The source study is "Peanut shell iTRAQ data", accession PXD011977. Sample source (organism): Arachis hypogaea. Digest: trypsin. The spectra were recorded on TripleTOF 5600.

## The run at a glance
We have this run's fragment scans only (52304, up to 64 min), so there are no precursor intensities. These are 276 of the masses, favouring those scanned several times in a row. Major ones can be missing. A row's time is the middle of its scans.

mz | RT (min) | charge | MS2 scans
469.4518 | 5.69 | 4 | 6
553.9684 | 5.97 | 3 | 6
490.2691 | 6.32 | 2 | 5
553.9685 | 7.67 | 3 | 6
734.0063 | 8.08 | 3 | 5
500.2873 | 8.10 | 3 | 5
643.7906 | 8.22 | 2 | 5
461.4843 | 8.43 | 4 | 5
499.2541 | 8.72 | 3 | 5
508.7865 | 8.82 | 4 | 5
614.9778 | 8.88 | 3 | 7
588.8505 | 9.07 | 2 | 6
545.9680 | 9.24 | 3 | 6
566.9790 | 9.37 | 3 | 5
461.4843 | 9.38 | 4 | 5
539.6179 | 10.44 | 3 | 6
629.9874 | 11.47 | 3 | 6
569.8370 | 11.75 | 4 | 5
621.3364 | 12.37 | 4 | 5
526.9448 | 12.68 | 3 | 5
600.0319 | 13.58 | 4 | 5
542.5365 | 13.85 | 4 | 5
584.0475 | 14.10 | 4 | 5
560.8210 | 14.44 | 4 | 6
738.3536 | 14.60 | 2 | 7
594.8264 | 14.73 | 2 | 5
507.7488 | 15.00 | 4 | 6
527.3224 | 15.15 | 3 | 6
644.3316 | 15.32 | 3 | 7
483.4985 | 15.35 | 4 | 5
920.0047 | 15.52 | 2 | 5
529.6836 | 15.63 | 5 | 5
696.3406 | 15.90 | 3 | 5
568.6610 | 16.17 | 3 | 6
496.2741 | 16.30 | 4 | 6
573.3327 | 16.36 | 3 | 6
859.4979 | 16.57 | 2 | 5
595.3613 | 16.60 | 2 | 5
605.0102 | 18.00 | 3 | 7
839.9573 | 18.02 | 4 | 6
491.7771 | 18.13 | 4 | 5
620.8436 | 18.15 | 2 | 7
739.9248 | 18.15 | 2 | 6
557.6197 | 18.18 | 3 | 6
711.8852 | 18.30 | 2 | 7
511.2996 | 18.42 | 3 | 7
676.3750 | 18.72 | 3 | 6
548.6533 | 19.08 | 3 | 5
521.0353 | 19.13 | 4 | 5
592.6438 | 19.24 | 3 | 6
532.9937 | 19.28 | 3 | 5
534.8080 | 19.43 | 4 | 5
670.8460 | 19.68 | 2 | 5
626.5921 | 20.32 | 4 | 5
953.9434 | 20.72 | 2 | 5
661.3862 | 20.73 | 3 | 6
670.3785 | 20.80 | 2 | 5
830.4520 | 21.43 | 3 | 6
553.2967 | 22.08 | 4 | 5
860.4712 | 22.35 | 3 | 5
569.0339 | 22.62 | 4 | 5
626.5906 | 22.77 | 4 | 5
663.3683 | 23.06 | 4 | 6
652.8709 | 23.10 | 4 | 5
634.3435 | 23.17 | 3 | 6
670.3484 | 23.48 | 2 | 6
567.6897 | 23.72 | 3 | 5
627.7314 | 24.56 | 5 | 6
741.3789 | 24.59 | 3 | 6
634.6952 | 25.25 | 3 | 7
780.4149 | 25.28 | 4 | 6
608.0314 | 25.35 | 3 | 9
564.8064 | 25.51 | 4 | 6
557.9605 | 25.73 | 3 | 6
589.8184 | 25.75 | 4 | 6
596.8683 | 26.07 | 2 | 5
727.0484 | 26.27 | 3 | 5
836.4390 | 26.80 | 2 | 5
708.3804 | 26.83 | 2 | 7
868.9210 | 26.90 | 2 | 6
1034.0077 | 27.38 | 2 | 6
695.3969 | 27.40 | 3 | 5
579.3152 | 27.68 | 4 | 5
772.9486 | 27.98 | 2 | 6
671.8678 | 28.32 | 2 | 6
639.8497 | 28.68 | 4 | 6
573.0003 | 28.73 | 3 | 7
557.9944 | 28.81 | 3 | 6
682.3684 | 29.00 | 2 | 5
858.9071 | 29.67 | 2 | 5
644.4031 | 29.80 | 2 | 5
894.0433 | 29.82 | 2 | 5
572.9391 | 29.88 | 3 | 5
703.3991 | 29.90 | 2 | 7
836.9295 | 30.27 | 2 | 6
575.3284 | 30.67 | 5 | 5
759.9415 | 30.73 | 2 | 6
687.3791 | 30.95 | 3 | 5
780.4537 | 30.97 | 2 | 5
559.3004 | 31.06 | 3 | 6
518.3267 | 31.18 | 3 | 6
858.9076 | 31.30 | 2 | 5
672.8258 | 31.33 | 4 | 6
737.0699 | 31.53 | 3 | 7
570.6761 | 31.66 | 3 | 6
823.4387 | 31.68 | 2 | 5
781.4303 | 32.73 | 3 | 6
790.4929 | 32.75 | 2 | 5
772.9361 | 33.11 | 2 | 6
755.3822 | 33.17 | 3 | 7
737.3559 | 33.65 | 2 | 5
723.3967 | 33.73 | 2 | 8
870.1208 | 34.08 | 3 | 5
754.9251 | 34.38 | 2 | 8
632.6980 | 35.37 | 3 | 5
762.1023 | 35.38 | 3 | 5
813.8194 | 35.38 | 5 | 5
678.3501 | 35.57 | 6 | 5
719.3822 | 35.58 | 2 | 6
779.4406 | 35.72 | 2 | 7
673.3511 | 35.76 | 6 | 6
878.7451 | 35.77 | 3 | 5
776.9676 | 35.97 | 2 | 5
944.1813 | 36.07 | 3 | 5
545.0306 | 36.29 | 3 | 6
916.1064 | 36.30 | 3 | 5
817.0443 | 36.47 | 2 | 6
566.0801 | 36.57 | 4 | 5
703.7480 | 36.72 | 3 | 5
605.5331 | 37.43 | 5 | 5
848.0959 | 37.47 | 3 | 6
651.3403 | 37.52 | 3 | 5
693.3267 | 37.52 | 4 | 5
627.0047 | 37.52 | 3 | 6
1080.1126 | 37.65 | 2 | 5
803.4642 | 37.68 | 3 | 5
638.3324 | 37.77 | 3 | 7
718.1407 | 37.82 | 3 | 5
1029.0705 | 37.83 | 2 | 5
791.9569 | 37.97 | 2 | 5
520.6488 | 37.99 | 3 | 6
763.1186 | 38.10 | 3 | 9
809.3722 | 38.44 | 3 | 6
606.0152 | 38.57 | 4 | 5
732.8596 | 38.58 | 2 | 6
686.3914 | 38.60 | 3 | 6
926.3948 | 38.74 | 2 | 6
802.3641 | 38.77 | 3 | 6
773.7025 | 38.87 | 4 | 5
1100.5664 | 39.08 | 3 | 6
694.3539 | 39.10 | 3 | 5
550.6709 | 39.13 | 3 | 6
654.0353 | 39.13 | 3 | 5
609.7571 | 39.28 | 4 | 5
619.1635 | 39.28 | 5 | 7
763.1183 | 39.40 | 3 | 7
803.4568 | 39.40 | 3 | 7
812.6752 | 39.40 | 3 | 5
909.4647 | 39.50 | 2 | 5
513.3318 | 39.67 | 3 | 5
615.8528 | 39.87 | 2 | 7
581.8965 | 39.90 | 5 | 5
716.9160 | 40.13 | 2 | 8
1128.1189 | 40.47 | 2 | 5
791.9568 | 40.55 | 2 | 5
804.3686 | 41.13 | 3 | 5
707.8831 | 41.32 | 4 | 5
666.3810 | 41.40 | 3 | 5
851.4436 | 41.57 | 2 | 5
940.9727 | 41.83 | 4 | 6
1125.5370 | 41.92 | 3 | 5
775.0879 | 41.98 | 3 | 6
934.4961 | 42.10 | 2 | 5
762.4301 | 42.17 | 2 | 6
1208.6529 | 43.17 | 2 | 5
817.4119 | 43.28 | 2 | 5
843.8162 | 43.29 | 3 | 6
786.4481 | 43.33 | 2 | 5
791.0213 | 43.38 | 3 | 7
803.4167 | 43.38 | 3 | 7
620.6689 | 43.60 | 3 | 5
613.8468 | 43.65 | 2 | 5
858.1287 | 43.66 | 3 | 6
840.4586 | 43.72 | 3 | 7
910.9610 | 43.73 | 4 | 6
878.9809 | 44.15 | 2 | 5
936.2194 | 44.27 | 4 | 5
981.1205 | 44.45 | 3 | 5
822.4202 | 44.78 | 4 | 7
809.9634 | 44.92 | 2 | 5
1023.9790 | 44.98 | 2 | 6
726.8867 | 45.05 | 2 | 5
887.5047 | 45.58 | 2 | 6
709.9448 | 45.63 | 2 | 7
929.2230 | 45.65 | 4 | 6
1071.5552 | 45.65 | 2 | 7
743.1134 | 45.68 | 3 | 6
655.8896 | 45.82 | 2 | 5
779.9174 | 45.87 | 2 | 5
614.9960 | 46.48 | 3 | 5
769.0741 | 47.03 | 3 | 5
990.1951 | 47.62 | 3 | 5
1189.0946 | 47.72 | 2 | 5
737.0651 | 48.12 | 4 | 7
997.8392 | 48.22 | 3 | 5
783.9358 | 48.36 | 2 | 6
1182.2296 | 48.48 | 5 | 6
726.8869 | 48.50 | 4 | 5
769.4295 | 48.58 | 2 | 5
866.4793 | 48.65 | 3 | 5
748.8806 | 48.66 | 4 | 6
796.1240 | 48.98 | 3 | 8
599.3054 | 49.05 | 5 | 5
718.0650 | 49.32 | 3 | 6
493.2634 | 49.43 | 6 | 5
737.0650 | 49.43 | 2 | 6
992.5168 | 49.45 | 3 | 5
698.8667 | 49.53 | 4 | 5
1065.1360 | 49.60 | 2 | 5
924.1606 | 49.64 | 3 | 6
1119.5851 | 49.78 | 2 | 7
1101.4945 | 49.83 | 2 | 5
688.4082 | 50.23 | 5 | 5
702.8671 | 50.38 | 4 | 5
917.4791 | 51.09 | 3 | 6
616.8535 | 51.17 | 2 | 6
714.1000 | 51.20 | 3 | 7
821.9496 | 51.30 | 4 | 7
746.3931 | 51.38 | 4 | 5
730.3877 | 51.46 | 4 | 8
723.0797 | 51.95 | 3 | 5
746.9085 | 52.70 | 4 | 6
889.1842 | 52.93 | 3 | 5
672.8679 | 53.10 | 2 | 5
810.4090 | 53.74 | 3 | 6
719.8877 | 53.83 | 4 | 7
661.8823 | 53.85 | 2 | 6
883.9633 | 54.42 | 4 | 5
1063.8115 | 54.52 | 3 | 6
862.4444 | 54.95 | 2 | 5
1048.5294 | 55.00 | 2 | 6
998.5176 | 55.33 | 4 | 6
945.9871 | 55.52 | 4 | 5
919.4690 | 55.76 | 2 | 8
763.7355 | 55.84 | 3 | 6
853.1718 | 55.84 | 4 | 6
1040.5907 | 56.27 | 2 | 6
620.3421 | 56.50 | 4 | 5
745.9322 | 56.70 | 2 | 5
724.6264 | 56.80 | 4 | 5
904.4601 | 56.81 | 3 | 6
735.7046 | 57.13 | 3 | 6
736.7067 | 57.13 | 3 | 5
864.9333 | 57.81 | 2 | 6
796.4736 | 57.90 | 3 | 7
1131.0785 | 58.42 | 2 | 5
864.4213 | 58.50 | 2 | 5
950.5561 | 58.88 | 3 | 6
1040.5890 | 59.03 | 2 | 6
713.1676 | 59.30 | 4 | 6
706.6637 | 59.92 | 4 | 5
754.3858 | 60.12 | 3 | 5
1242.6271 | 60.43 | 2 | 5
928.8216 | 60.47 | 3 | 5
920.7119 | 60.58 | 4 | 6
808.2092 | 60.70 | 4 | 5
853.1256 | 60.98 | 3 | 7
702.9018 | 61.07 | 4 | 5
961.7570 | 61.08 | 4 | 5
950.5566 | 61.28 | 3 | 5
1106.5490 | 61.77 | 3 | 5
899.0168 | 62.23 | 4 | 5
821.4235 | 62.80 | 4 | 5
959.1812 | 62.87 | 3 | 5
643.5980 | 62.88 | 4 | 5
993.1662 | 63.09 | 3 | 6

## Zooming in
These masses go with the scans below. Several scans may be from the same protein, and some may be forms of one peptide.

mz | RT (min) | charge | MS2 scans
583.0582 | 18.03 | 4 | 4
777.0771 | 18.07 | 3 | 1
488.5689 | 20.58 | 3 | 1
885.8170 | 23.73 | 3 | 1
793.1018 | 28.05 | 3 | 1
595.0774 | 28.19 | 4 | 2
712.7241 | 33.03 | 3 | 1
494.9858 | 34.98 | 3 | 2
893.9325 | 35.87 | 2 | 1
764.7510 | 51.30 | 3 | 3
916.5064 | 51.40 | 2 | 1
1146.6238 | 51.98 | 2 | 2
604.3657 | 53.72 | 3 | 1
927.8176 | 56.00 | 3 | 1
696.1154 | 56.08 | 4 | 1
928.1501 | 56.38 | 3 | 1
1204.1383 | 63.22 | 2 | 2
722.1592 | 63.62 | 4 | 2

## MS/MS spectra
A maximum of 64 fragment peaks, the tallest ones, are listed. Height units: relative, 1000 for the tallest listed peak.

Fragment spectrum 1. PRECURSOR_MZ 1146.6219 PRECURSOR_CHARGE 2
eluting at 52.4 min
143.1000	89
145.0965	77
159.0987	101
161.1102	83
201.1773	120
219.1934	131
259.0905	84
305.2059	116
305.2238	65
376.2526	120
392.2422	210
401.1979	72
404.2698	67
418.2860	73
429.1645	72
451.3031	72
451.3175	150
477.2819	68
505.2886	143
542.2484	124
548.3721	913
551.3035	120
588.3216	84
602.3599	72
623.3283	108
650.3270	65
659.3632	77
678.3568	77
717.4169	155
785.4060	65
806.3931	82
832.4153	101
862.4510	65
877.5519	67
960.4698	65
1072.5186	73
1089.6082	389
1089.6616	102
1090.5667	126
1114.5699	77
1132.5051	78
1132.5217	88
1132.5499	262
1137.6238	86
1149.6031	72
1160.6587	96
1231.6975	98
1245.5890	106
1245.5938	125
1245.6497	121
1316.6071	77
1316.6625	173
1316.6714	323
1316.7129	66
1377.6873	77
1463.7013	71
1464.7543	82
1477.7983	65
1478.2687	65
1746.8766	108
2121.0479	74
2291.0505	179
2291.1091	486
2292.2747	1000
Leading candidate: (itraq8)-AETPVIVETQIETAMLSR
P(correct): 90%
Protein: DEK-C domain-containing protein (Ahy_B10g103671, A0A444X460)
Explained peaks: b1 (376.2526), b2 (505.2886), b3-H2O (588.3216), y6 (678.3568), y10-NH3 (1132.5499), precursor-H2O++ (1137.6238), y10 (1149.6031), y12 (1377.6873)

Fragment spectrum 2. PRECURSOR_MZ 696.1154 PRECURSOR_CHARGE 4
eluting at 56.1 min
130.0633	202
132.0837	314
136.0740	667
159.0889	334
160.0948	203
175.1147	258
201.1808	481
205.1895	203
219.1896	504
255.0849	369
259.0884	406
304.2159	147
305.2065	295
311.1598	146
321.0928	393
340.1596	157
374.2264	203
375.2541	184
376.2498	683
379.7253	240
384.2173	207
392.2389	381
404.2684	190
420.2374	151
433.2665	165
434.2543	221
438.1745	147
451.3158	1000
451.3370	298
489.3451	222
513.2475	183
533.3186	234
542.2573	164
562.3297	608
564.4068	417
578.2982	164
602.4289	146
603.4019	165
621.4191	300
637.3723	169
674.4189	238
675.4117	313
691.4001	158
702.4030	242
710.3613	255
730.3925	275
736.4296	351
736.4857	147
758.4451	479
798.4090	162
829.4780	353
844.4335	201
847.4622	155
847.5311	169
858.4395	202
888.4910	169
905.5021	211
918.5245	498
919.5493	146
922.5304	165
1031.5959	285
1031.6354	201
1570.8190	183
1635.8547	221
Leading candidate: (itraq8)-AWLTAALVYQYDC(cam)WN(deam)GLK(itraq8)
P(correct): 90%
Protein: pectinesterase (Ahy_A03g012114, A0A445DSJ9)
Explained peaks: immonium Y (136.0740), immonium W (159.0889), b1 (376.2498), y1 (451.3158), b2 (562.3297), y2 (564.4068), y3 (621.4191), b3 (675.4117), b4-H2O (758.4451), b5-H2O (829.4780), y5-NH3 (905.5021), b6 (918.5245), y5 (922.5304), b7 (1031.6354)

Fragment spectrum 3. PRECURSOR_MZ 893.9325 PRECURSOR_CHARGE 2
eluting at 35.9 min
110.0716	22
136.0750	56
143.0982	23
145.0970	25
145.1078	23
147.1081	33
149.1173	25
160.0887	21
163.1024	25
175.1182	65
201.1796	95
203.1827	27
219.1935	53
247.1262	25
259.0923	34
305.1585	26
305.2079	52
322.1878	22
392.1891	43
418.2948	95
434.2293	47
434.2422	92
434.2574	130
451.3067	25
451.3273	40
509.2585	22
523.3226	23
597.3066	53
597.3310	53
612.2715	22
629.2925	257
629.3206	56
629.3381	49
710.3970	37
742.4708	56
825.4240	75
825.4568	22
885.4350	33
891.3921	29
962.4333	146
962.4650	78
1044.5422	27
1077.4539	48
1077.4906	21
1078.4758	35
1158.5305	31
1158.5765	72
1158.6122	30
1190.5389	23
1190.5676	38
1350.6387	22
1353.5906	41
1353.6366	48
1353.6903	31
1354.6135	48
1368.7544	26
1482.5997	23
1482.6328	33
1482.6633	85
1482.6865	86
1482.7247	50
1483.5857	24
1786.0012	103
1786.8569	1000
Leading candidate: (itraq8)-EYIDAFDGYSFR
P(correct): 99%
Protein: PsbP C-terminal domain-containing protein (Ahy_A02g009631, A0A445EHP2)
Explained peaks: immonium Y (136.0750), y1 (175.1182), y2-NH3 (305.1585), cleaved tag (305.2079), y2 (322.1878), y3-NH3 (392.1891), b1 (434.2574), b2 (597.3066), y5-NH3 (612.2715), y5 (629.2925), b3 (710.3970), b4 (825.4240), y7 (891.3921), y8 (962.4333), y9 (1077.4539), b7 (1158.5765), y10 (1190.5389), y11 (1353.5906), precursor (1786.8569)

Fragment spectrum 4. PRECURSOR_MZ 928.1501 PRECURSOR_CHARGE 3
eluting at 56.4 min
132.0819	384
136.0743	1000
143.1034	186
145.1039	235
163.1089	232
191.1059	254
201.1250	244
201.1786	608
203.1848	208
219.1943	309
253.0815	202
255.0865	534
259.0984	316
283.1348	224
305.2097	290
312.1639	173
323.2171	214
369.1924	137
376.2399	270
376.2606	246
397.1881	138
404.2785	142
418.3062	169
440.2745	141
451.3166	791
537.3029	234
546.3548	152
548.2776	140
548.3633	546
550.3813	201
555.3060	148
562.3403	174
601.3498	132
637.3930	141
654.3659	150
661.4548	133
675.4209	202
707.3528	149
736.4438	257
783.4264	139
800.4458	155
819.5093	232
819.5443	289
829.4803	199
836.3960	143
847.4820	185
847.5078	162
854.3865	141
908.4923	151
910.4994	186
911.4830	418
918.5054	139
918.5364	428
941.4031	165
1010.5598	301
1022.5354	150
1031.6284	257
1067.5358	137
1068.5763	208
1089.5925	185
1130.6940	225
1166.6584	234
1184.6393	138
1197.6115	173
Leading candidate: (itraq8)-AWLTAALVYQYDC(cam)WN(deam)GLK(itraq8) isolated at M+1
P(correct): 75%
Alternatives: (itraq8)-AWLTAALVYQ(deam)YDC(cam)WN(deam)GLK(itraq8) (prob. 15%)
Protein: pectinesterase (Ahy_A03g012114, A0A445DSJ9)
Explained peaks (first sequence): immonium Y (136.0743), b1 (376.2606), y1 (451.3166), b2 (562.3403), b3 (675.4209), y4 (736.4438), a5 (819.5093), b5-H2O (829.4803), b5 (847.5078), b6 (918.5364), b7 (1031.6284), b8 (1130.6940), y7 (1197.6115)

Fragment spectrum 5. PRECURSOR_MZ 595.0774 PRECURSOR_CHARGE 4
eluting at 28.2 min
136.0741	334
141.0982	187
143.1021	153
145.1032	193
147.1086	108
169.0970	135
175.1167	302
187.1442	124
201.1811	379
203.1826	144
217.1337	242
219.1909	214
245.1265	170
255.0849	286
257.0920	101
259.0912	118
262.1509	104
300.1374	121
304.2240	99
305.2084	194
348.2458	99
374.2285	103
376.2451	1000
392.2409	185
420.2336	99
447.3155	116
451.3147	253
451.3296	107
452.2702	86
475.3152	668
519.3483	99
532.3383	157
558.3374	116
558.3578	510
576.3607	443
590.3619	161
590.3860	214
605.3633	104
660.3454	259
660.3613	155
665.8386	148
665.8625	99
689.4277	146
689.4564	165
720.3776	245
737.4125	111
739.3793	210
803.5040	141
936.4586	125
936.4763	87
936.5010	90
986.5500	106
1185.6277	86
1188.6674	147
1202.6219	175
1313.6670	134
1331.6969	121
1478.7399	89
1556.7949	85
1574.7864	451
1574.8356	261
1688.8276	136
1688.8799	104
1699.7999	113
Leading candidate: (itraq8)-AVTINPFQSEGLRPAMVSR
P(correct): 99%
Protein: AIG1-type G domain-containing protein (Ahy_A06g029802, A0A445CUB1)
Explained peaks: internal PA (169.0970), y1 (175.1167), y2-NH3 (245.1265), y2 (262.1509), internal PAM (300.1374), cleaved tag (305.2084), a1 (348.2458), b1 (376.2451), a2 (447.3155), b2 (475.3152), b3-H2O (558.3578), b3 (576.3607), y6 (660.3454), y12++ (665.8386), b4 (689.4564), y13++ (739.3793), b5 (803.5040), y9 (986.5500), y11-NH3 (1185.6277), y11 (1202.6219), y12-NH3 (1313.6670), y14-H2O (1556.7949), y14 (1574.7864), y15 (1688.8276)

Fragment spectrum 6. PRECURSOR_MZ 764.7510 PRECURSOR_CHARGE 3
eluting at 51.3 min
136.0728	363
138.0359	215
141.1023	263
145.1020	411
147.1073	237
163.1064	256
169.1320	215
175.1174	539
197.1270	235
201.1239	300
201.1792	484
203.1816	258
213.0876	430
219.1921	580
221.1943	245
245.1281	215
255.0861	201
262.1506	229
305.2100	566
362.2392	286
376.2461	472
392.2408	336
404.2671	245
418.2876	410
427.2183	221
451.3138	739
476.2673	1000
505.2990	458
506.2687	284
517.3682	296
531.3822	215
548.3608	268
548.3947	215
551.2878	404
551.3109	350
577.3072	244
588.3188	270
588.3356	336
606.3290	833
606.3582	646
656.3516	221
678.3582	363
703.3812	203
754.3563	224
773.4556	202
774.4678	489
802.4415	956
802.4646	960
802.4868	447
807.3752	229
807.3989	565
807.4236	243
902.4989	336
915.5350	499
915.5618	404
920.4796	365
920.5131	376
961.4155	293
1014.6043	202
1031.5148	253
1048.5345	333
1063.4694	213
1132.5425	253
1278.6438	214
The same neutral mass as scan 1, in a different charge state. Shared peaks include scan 1's b1, b2 and y6.
Leading candidate: (itraq8)-AETPVIVETQIETAMLSR
P(correct): 99%
Protein: DEK-C domain-containing protein (Ahy_B10g103671, A0A444X460)
Explained peaks: y1 (175.1174), y2-NH3 (245.1281), y2 (262.1506), cleaved tag (305.2100), b1 (376.2461), internal ETPV (427.2183), b2 (505.2990), y4 (506.2687), y5 (577.3072), b3-H2O (588.3356), b3 (606.3290), y6 (678.3582), b4 (703.3812), b5 (802.4646), y7 (807.3989), b6 (915.5350), y8 (920.4796), b7 (1014.6043), y9-NH3 (1031.5148), y9 (1048.5345), y10-NH3 (1132.5425), y11 (1278.6438)

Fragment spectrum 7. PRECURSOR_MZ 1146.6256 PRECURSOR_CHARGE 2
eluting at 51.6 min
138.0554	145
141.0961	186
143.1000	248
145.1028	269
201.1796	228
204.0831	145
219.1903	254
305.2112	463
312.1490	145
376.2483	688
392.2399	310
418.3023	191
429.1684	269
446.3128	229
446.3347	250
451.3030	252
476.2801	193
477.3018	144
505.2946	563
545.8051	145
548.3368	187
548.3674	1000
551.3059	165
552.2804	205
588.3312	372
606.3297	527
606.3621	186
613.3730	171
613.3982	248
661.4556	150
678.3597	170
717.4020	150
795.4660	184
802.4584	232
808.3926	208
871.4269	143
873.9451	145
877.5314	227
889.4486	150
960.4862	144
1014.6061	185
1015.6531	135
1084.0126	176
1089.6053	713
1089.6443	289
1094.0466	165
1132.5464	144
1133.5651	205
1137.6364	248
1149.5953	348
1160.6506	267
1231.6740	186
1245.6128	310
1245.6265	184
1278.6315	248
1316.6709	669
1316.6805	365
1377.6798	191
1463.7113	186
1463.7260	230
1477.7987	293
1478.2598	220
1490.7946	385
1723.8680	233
Same neutral mass as scan 6, at another charge and at about the same time. Recurring here: scan 6's b1, b2, b3, b5, b7, y6 and y11.
Leading candidate: (itraq8)-AETPVIVETQIETAMLSR
P(correct): 90%
Protein: DEK-C domain-containing protein (Ahy_B10g103671, A0A444X460)
Explained peaks: cleaved tag (305.2112), b1 (376.2483), a2 (477.3018), b2 (505.2946), b3-H2O (588.3312), b3 (606.3297), y6 (678.3597), b5 (802.4584), b7 (1014.6061), y10-NH3 (1132.5464), precursor-H2O++ (1137.6364), y10 (1149.5953), y11 (1278.6315), y12 (1377.6798), y13 (1490.7946)

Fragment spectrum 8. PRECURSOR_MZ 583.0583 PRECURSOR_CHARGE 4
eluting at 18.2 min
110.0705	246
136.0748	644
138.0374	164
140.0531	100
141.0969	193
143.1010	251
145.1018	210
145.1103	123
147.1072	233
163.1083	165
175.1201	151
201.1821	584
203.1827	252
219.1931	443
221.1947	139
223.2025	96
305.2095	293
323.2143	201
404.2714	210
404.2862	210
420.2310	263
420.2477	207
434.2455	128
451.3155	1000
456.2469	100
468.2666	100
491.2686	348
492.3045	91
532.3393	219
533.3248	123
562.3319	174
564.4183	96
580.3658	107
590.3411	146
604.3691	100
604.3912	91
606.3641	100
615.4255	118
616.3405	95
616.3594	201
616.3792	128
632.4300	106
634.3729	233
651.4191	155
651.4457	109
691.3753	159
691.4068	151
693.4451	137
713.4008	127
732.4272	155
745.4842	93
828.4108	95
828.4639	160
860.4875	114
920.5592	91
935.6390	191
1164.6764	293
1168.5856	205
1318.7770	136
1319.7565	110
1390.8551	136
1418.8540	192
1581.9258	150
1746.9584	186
Leading candidate: (itraq8)-DLTIQNTAGPDAHQAVAFR
P(correct): 90%
Protein: pectinesterase (Ahy_A03g012114, A0A445DSJ9)
Explained peaks: immonium H (110.0705), y1 (175.1201), b1 (420.2477), b2 (533.3248), b3-H2O (616.3594), b3 (634.3729), y6 (691.3753), y7 (828.4639), y11 (1168.5856)

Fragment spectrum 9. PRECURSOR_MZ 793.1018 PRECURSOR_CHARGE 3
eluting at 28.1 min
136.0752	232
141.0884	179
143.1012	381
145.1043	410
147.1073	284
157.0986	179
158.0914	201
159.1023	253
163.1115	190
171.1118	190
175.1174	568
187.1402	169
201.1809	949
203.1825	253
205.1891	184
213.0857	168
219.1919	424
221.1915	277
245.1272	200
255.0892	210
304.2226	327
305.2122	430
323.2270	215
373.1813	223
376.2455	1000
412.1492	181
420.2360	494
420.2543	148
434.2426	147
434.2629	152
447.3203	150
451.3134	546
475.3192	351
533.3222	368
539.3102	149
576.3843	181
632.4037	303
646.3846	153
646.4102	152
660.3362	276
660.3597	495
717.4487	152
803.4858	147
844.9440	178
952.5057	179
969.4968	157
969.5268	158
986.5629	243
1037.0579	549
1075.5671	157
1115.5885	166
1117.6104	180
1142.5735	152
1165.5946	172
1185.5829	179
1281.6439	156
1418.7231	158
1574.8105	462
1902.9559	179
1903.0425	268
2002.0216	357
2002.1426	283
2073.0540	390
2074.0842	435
The same neutral mass as scan 5, in a different charge state and at about the same time. Shared peaks include that scan's b1, b2, b5, y1, y6, y9 and y14.
Leading candidate: (itraq8)-AVTINPFQSEGLRPAMVSR
P(correct): 90%
Protein: AIG1-type G domain-containing protein (Ahy_A06g029802, A0A445CUB1)
Explained peaks: y1-NH3 (158.0914), y1 (175.1174), y2-NH3 (245.1272), cleaved tag (305.2122), internal PFQ (373.1813), b1 (376.2455), a2 (447.3203), b2 (475.3192), y6 (660.3597), b5 (803.4858), y15++ (844.9440), y9-NH3 (969.5268), y9 (986.5629), y10 (1115.5885), y11-NH3 (1185.5829), y14 (1574.8105), y17 (1902.9559), y18 (2002.0216)

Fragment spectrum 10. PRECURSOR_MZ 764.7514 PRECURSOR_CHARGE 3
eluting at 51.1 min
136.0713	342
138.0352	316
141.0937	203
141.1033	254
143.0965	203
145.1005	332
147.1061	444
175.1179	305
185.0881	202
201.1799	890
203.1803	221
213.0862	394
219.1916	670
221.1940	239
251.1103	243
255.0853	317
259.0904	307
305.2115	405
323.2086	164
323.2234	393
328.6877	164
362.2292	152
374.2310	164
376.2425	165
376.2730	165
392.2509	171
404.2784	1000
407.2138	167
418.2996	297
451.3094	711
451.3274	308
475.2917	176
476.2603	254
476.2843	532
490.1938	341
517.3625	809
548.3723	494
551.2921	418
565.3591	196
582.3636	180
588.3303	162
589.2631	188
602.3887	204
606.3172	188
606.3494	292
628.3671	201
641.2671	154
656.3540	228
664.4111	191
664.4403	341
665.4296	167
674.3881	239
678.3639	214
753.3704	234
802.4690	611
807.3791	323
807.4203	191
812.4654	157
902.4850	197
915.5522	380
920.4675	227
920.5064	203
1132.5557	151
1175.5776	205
The same precursor as scan 6 and at about the same time. Shared peaks include scan 6's b1, b5, b6, y1 and y6.
Leading candidate: (itraq8)-AETPVIVETQIETAMLSR
P(correct): 90%
Protein: DEK-C domain-containing protein (Ahy_B10g103671, A0A444X460)
Explained peaks: y1 (175.1179), b1 (376.2425), b3-H2O (588.3303), b3 (606.3494), y6 (678.3639), b5 (802.4690), y7 (807.4203), y8-H2O (902.4850), b6 (915.5522), y8 (920.5064), y10-NH3 (1132.5557)

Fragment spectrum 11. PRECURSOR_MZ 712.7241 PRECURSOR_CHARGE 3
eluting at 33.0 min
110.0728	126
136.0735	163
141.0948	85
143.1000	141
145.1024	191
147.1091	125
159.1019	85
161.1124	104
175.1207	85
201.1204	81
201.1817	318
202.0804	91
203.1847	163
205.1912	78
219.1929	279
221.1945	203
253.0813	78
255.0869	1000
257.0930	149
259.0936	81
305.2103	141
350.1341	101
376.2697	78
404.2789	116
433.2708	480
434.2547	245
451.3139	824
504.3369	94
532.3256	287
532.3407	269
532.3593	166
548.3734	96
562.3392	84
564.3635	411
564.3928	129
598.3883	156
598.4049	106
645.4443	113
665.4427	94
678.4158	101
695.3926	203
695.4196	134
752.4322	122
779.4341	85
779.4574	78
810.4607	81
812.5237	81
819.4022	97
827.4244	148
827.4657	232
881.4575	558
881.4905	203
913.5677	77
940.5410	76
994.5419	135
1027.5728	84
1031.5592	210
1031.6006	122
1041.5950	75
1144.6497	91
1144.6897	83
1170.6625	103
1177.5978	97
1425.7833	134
Leading candidate: (itraq8)-QVYGELNSLDNFK(itraq8) isolated at M+1
P(correct): 98%
Protein: Peptidase S9 prolyl oligopeptidase catalytic domain-containing protein (Ahy_A10g048149, A0A445B4E2)
Explained peaks: immonium Y (136.0735), cleaved tag (305.2103), internal YGE (350.1341), b1 (433.2708), y1 (451.3139), a2 (504.3369), b2 (532.3407), y2 (598.3883), b3 (695.3926), b4 (752.4322), y4 (827.4657), b5 (881.4575), y5 (940.5410), b6 (994.5419), y6 (1027.5728), b8-H2O (1177.5978)

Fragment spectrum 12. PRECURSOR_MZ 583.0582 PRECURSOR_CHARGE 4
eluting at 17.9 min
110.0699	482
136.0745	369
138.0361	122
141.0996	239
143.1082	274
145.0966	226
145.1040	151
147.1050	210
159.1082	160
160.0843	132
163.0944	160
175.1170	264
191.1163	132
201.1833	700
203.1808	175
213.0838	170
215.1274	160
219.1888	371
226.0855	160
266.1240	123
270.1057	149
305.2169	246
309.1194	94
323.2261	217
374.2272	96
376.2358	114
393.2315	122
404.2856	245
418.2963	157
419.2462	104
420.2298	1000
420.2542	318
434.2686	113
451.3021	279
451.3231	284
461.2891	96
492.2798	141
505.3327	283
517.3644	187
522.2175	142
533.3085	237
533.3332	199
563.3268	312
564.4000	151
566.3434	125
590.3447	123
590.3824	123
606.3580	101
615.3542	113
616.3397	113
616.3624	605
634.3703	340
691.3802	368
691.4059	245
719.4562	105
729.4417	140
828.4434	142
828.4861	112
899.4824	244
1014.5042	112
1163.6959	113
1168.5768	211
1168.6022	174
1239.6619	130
Same precursor as scan 8 and at about the same time. Shared peaks include scan 8's b3, y1, y6 and y11.
Leading candidate: (itraq8)-DLTIQNTAGPDAHQAVAFR
P(correct): 99%
Protein: pectinesterase (Ahy_A03g012114, A0A445DSJ9)
Explained peaks: immonium H (110.0699), y1 (175.1170), internal GPD (270.1057), y3 (393.2315), b1 (420.2298), a2 (505.3327), y5 (563.3268), b3-H2O (616.3624), b3 (634.3703), y6 (691.3802), b4-H2O (729.4417), y7 (828.4434), y8 (899.4824), y9 (1014.5042), y11 (1168.5768)

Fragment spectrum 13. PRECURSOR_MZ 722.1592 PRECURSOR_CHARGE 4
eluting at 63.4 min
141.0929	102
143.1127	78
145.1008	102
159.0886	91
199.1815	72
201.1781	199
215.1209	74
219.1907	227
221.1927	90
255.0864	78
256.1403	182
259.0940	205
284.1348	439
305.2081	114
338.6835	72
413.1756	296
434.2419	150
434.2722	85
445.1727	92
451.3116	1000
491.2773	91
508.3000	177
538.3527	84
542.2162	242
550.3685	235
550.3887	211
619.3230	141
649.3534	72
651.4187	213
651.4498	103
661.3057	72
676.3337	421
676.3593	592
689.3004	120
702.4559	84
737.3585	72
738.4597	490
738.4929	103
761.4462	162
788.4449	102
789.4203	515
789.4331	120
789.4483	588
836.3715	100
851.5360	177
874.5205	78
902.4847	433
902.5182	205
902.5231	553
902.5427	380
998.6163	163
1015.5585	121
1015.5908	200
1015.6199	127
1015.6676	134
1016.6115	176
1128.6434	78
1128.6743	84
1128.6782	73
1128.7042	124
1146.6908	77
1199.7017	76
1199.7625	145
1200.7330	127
Leading candidate: (itraq8)-EGQGILLLAPWEEFFLSTVK(itraq8)
P(correct): 99%
Protein: ATP-dependent RNA helicase (Ahy_A08g041084, A0A445C1K7)
Explained peaks: internal WEE (445.1727), y1 (451.3116), b2 (491.2773), y2 (550.3887), b3 (619.3230), b4 (676.3593), y4 (738.4597), a5 (761.4462), b5 (789.4483), y5 (851.5360), b6 (902.5231), y6 (998.6163), b7 (1015.6199), y7-NH3 (1128.6743), b8 (1128.7042)

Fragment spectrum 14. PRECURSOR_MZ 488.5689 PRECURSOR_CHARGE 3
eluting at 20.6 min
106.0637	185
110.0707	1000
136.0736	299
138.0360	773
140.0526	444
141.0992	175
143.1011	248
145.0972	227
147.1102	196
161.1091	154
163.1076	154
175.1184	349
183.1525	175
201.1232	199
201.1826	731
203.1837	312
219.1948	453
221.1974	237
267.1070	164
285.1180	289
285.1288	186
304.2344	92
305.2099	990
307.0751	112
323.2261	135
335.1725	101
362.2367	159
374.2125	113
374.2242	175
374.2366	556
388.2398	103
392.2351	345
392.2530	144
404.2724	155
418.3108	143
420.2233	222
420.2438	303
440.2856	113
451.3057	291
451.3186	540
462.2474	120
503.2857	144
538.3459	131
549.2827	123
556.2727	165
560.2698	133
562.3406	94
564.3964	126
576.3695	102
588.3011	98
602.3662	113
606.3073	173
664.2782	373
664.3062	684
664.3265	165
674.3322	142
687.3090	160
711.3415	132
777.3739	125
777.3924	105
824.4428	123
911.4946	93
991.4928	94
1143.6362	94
Leading candidate: (itraq8)-DEDIMGTLHE
P(correct): 99%
Protein: Protein groES (Ahy_A02g007804, A0A445EDG5)
Explained peaks: immonium H (110.0707), y2-H2O (267.1070), y2 (285.1180), cleaved tag (305.2099), b1 (420.2438), b2 (549.2827), y5 (556.2727), b3 (664.3062), y6 (687.3090), b4 (777.3924)

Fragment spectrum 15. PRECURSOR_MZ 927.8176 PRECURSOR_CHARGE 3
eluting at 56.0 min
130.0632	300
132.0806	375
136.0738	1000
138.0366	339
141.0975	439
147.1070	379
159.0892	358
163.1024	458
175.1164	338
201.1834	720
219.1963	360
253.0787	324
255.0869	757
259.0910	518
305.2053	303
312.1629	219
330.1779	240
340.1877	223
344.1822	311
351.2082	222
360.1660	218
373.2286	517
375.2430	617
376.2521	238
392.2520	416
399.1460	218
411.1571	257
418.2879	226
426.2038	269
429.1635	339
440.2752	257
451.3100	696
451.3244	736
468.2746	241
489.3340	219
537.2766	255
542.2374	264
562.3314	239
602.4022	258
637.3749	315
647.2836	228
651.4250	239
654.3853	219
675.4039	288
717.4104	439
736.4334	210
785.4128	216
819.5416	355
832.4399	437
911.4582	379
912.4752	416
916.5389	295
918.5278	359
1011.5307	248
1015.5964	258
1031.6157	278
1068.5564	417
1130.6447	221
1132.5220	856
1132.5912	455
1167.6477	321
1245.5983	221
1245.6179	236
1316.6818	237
Leading candidate: no confident match

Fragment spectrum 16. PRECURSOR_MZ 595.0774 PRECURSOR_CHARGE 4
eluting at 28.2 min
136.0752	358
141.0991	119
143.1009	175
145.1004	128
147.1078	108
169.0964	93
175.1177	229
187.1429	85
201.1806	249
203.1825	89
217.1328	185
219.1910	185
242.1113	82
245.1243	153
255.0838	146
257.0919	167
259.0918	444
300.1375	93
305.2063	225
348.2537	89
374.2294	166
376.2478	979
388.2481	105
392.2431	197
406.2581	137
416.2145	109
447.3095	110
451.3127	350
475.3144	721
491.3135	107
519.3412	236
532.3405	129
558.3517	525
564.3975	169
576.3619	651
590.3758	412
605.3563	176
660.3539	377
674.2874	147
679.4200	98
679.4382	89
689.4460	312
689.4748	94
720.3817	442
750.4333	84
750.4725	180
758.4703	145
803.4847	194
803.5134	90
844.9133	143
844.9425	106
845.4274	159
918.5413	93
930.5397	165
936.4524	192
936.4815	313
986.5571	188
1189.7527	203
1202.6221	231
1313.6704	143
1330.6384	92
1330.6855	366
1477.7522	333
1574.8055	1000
Same precursor as scan 5 and at about the same time. Recurring here: that scan's b2, b3, b4, y1, y6, y9, y11 and y14.
Leading candidate: (itraq8)-AVTINPFQSEGLRPAMVSR
P(correct): 99%
Protein: AIG1-type G domain-containing protein (Ahy_A06g029802, A0A445CUB1)
Explained peaks: internal PA (169.0964), y1 (175.1177), y2-NH3 (245.1243), internal PAM (300.1375), a1 (348.2537), b1 (376.2478), b2 (475.3144), b3-H2O (558.3517), b3 (576.3619), y6 (660.3539), b4 (689.4460), b5 (803.4847), y9 (986.5571), y11 (1202.6221), y12-NH3 (1313.6704), y12 (1330.6855), y13 (1477.7522), y14 (1574.8055)

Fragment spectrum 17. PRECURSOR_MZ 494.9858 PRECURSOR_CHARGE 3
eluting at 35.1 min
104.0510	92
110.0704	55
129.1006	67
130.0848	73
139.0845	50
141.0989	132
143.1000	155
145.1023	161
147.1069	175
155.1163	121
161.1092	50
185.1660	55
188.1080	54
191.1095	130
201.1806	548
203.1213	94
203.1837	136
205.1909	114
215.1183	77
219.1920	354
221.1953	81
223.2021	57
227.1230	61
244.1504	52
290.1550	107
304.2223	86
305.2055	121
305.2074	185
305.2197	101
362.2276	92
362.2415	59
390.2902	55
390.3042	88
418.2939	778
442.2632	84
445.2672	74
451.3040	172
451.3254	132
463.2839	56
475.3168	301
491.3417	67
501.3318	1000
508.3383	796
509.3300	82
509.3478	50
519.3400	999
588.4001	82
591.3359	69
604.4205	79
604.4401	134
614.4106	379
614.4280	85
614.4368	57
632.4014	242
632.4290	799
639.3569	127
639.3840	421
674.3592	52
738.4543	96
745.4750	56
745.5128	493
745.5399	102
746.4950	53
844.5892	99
Leading candidate: (itraq8)-LTILVMGK(itraq8)
P(correct): 99%
Protein: AIG1-type G domain-containing protein (Ahy_A06g029802, A0A445CUB1)
Explained peaks: immonium M (104.0510), a1 (390.3042), b1 (418.2939), y1 (451.3254), a2 (491.3417), b2-H2O (501.3318), y2 (508.3383), b2 (519.3400), a3 (604.4401), b3-H2O (614.4106), b3 (632.4290), y3 (639.3840), y4 (738.4543), b4 (745.5128), b5 (844.5892)

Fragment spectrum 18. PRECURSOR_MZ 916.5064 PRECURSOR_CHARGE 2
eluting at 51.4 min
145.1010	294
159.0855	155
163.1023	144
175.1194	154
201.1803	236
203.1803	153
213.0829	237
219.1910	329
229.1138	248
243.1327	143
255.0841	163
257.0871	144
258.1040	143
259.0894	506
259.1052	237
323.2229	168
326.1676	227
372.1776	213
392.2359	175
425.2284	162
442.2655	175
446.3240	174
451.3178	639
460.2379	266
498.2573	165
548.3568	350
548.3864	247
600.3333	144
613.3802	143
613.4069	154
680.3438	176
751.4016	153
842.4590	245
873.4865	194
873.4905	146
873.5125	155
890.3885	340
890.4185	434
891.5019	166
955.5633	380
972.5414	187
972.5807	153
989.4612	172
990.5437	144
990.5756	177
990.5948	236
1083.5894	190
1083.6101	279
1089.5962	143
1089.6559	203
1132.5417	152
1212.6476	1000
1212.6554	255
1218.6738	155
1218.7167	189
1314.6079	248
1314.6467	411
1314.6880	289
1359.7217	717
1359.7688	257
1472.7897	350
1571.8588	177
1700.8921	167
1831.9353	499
Leading candidate: (itraq8)-HTGIEIQEFIVEI
P(correct): 99%
Protein: 3-dehydroquinate synthase (Ahy_A10g047701, A0A445B392)
Explained peaks: y2-H2O (243.1327), b1 (442.2655), b3 (600.3333), b5 (842.4590), b6 (955.5633), y8-H2O (972.5414), y8 (990.5437), b7 (1083.6101), b8 (1212.6554), b9 (1359.7217), b10 (1472.7897), b11 (1571.8588), b12 (1700.8921)

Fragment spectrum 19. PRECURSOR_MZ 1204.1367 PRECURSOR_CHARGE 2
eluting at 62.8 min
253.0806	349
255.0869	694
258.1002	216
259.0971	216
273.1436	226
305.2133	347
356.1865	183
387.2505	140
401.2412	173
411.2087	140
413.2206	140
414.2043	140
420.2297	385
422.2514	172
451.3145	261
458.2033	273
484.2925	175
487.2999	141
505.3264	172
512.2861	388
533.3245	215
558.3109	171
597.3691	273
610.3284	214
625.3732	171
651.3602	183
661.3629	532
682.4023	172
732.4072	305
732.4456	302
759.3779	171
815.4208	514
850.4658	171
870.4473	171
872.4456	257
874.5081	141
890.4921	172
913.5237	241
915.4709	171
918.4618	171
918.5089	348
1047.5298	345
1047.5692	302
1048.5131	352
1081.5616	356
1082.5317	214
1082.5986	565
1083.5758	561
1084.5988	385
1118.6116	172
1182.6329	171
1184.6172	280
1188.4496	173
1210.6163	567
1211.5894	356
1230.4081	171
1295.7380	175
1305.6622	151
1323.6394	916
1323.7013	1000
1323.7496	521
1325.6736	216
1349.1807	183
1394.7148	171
Leading candidate: no confident match

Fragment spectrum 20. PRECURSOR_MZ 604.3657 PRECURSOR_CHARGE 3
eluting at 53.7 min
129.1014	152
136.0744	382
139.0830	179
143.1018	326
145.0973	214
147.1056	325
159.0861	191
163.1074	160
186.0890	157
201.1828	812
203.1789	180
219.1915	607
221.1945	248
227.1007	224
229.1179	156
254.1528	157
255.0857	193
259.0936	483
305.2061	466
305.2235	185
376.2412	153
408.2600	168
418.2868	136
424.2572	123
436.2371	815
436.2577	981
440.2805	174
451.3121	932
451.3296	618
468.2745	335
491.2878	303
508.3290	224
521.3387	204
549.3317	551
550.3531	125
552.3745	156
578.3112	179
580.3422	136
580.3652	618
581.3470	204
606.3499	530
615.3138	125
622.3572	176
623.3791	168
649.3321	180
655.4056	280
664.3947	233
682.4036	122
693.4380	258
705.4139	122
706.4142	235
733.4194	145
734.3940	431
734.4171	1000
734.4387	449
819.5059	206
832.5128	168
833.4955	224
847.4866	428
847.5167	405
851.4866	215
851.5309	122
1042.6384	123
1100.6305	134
Leading candidate: (itraq8)-MLGQLLGTLEK(itraq8)
P(correct): 99%
Protein: Pinin/SDK/MemA protein domain-containing protein (Ahy_B03g062162, A0A444ZTA1)
Explained peaks: a1 (408.2600), b1 (436.2577), y1 (451.3121), a2 (521.3387), b2 (549.3317), y2 (580.3652), b3 (606.3499), y9-NH3++ (623.3791), y3 (693.4380), a4 (706.4142), b4 (734.4171), y5-H2O (833.4955), b5 (847.4866), y5 (851.5309), b8-H2O (1100.6305)

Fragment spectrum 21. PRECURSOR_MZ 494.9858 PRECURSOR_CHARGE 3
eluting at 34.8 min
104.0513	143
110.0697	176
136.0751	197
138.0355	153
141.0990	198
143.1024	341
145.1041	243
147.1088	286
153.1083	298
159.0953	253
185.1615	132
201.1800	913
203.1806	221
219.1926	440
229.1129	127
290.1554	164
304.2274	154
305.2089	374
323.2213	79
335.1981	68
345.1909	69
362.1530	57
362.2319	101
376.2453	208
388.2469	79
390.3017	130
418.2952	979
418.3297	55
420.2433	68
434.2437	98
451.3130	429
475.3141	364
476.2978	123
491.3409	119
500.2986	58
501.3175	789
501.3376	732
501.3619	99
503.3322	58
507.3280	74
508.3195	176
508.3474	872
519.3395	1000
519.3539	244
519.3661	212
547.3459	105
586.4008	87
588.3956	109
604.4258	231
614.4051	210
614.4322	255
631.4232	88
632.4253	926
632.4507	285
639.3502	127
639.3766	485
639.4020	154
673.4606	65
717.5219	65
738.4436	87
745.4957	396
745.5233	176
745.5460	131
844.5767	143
Same precursor as scan 17 and at about the same time. Shared peaks include scan 17's b1, b2, b3, b5, y3 and y4.
Leading candidate: (itraq8)-LTILVMGK(itraq8)
P(correct): 99%
Protein: AIG1-type G domain-containing protein (Ahy_A06g029802, A0A445CUB1)
Explained peaks: immonium M (104.0513), cleaved tag (305.2089), a1 (390.3017), b1 (418.2952), y1 (451.3130), a2 (491.3409), b2-H2O (501.3376), b2 (519.3395), a3 (604.4258), b3 (632.4253), y3 (639.3766), y4 (738.4436), b5 (844.5767)

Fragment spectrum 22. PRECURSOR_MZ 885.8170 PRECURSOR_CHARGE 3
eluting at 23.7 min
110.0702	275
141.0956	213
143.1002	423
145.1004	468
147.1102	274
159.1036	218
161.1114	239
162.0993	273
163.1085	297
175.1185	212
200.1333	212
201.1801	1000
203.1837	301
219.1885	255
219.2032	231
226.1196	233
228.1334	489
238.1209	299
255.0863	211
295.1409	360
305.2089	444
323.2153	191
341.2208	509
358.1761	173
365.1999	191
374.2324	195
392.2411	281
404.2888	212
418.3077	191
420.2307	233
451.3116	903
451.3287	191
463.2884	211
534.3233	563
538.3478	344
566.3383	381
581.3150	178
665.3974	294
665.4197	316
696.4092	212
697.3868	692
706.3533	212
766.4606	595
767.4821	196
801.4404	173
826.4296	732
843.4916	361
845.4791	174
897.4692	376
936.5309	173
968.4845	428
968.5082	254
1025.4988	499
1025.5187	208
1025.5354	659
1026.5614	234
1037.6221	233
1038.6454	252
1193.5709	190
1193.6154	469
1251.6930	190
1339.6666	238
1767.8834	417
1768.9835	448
Leading candidate: (itraq8)-SAAYEAAGPAGPGTITGITVDK(itraq8)
P(correct): 99%
Protein: non-specific serine/threonine protein kinase (Ahy_A04g021556, A0A445DKU0)
Explained peaks: internal AGP (226.1196), b1 (392.2411), y1 (451.3116), b2 (463.2884), b3 (534.3233), y2 (566.3383), y3 (665.4197), b4 (697.3868), y4 (766.4606), b5 (826.4296), b6 (897.4692), b7 (968.5082), b8 (1025.5187), y7 (1037.6221), b10 (1193.6154)

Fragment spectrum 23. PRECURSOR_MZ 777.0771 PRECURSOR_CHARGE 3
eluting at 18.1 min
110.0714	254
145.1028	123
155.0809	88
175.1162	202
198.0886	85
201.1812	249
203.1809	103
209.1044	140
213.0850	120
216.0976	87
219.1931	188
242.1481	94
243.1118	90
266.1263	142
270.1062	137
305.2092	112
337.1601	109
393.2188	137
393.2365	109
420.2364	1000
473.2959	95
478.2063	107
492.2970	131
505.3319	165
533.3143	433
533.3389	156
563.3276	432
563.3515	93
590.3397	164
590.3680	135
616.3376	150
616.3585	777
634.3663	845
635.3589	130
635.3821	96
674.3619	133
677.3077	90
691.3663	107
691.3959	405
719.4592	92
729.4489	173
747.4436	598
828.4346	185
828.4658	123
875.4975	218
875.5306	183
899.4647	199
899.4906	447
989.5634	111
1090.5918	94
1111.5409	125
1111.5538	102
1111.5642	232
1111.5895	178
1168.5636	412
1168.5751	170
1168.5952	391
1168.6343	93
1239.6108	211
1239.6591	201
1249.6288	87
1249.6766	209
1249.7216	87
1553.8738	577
Same neutral mass as scan 8, in a different charge state and at about the same time. Recurring here: scan 8's b1, b2, b3, y1 and y11.
Leading candidate: (itraq8)-DLTIQNTAGPDAHQAVAFR
P(correct): 99%
Protein: pectinesterase (Ahy_A03g012114, A0A445DSJ9)
Explained peaks: immonium H (110.0714), internal GP (155.0809), y1 (175.1162), internal PD (213.0850), internal NT (216.0976), internal IQ (242.1481), internal GPD (270.1062), cleaved tag (305.2092), internal AHQ (337.1601), y3 (393.2188), b1 (420.2364), y4 (492.2970), a2 (505.3319), b2 (533.3143), y5 (563.3276), b3-H2O (616.3585), b3 (634.3663), y6-NH3 (674.3619), y6 (691.3959), a4 (719.4592), b4-H2O (729.4489), b4 (747.4436), y7 (828.4346), b5 (875.4975), y8 (899.4906), b6 (989.5634), b7 (1090.5918), y10 (1111.5642), y11 (1168.5952), y12 (1239.6108)

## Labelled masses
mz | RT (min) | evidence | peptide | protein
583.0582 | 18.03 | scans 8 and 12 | (itraq8)-DLTIQNTAGPDAHQAVAFR | pectinesterase (A0A445DSJ9)
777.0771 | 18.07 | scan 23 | (itraq8)-DLTIQNTAGPDAHQAVAFR | pectinesterase (A0A445DSJ9)
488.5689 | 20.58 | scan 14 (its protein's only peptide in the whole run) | (itraq8)-DEDIMGTLHE | Protein groES (A0A445EDG5) (rests on one peptide)
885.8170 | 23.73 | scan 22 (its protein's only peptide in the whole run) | (itraq8)-SAAYEAAGPAGPGTITGITVDK(itraq8) | non-specific serine/threonine protein kinase (A0A445DKU0) (rests on one peptide)
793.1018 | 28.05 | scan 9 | (itraq8)-AVTINPFQSEGLRPAMVSR | AIG1-type G domain-containing protein (A0A445CUB1)
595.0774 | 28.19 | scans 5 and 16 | (itraq8)-AVTINPFQSEGLRPAMVSR | AIG1-type G domain-containing protein (A0A445CUB1)
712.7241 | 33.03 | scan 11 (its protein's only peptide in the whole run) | (itraq8)-QVYGELNSLDNFK(itraq8) isolated at M+1 | Peptidase S9 prolyl oligopeptidase catalytic domain-containing protein (A0A445B4E2) (rests on one peptide)
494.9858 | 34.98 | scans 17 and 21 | (itraq8)-LTILVMGK(itraq8) | AIG1-type G domain-containing protein (A0A445CUB1)
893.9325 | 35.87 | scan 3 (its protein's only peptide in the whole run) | (itraq8)-EYIDAFDGYSFR | PsbP C-terminal domain-containing protein (A0A445EHP2) (rests on one peptide)
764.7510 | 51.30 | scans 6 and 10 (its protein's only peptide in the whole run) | (itraq8)-AETPVIVETQIETAMLSR | DEK-C domain-containing protein (A0A444X460) (rests on one peptide)
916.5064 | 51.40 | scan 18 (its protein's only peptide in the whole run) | (itraq8)-HTGIEIQEFIVEI | 3-dehydroquinate synthase (A0A445B392) (rests on one peptide)
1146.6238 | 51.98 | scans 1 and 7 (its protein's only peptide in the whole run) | (itraq8)-AETPVIVETQIETAMLSR | DEK-C domain-containing protein (A0A444X460) (rests on one peptide)
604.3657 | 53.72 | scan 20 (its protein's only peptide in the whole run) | (itraq8)-MLGQLLGTLEK(itraq8) | Pinin/SDK/MemA protein domain-containing protein (A0A444ZTA1) (rests on one peptide)
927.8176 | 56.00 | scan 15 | unknown | -
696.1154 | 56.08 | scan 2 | (itraq8)-AWLTAALVYQYDC(cam)WN(deam)GLK(itraq8) | pectinesterase (A0A445DSJ9)
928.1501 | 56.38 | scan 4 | (itraq8)-AWLTAALVYQYDC(cam)WN(deam)GLK(itraq8) isolated at M+1 (uncertain) | pectinesterase (A0A445DSJ9)
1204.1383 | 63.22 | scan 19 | unknown | -
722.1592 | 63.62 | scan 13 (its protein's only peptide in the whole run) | (itraq8)-EGQGILLLAPWEEFFLSTVK(itraq8) | ATP-dependent RNA helicase (A0A445C1K7) (rests on one peptide)

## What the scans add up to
- Scans 2, 4, 8, 12 and 23: 2 peptides of pectinesterase (Ahy_A03g012114, A0A445DSJ9). These scans cover residues 170-187 and 357-375 of its 571 residues.
- Scans 5, 9, 16, 17 and 21: 2 peptides of AIG1-type G domain-containing protein (Ahy_A06g029802, A0A445CUB1). These scans cover residues 262-269 and 286-304 of its 551 residues.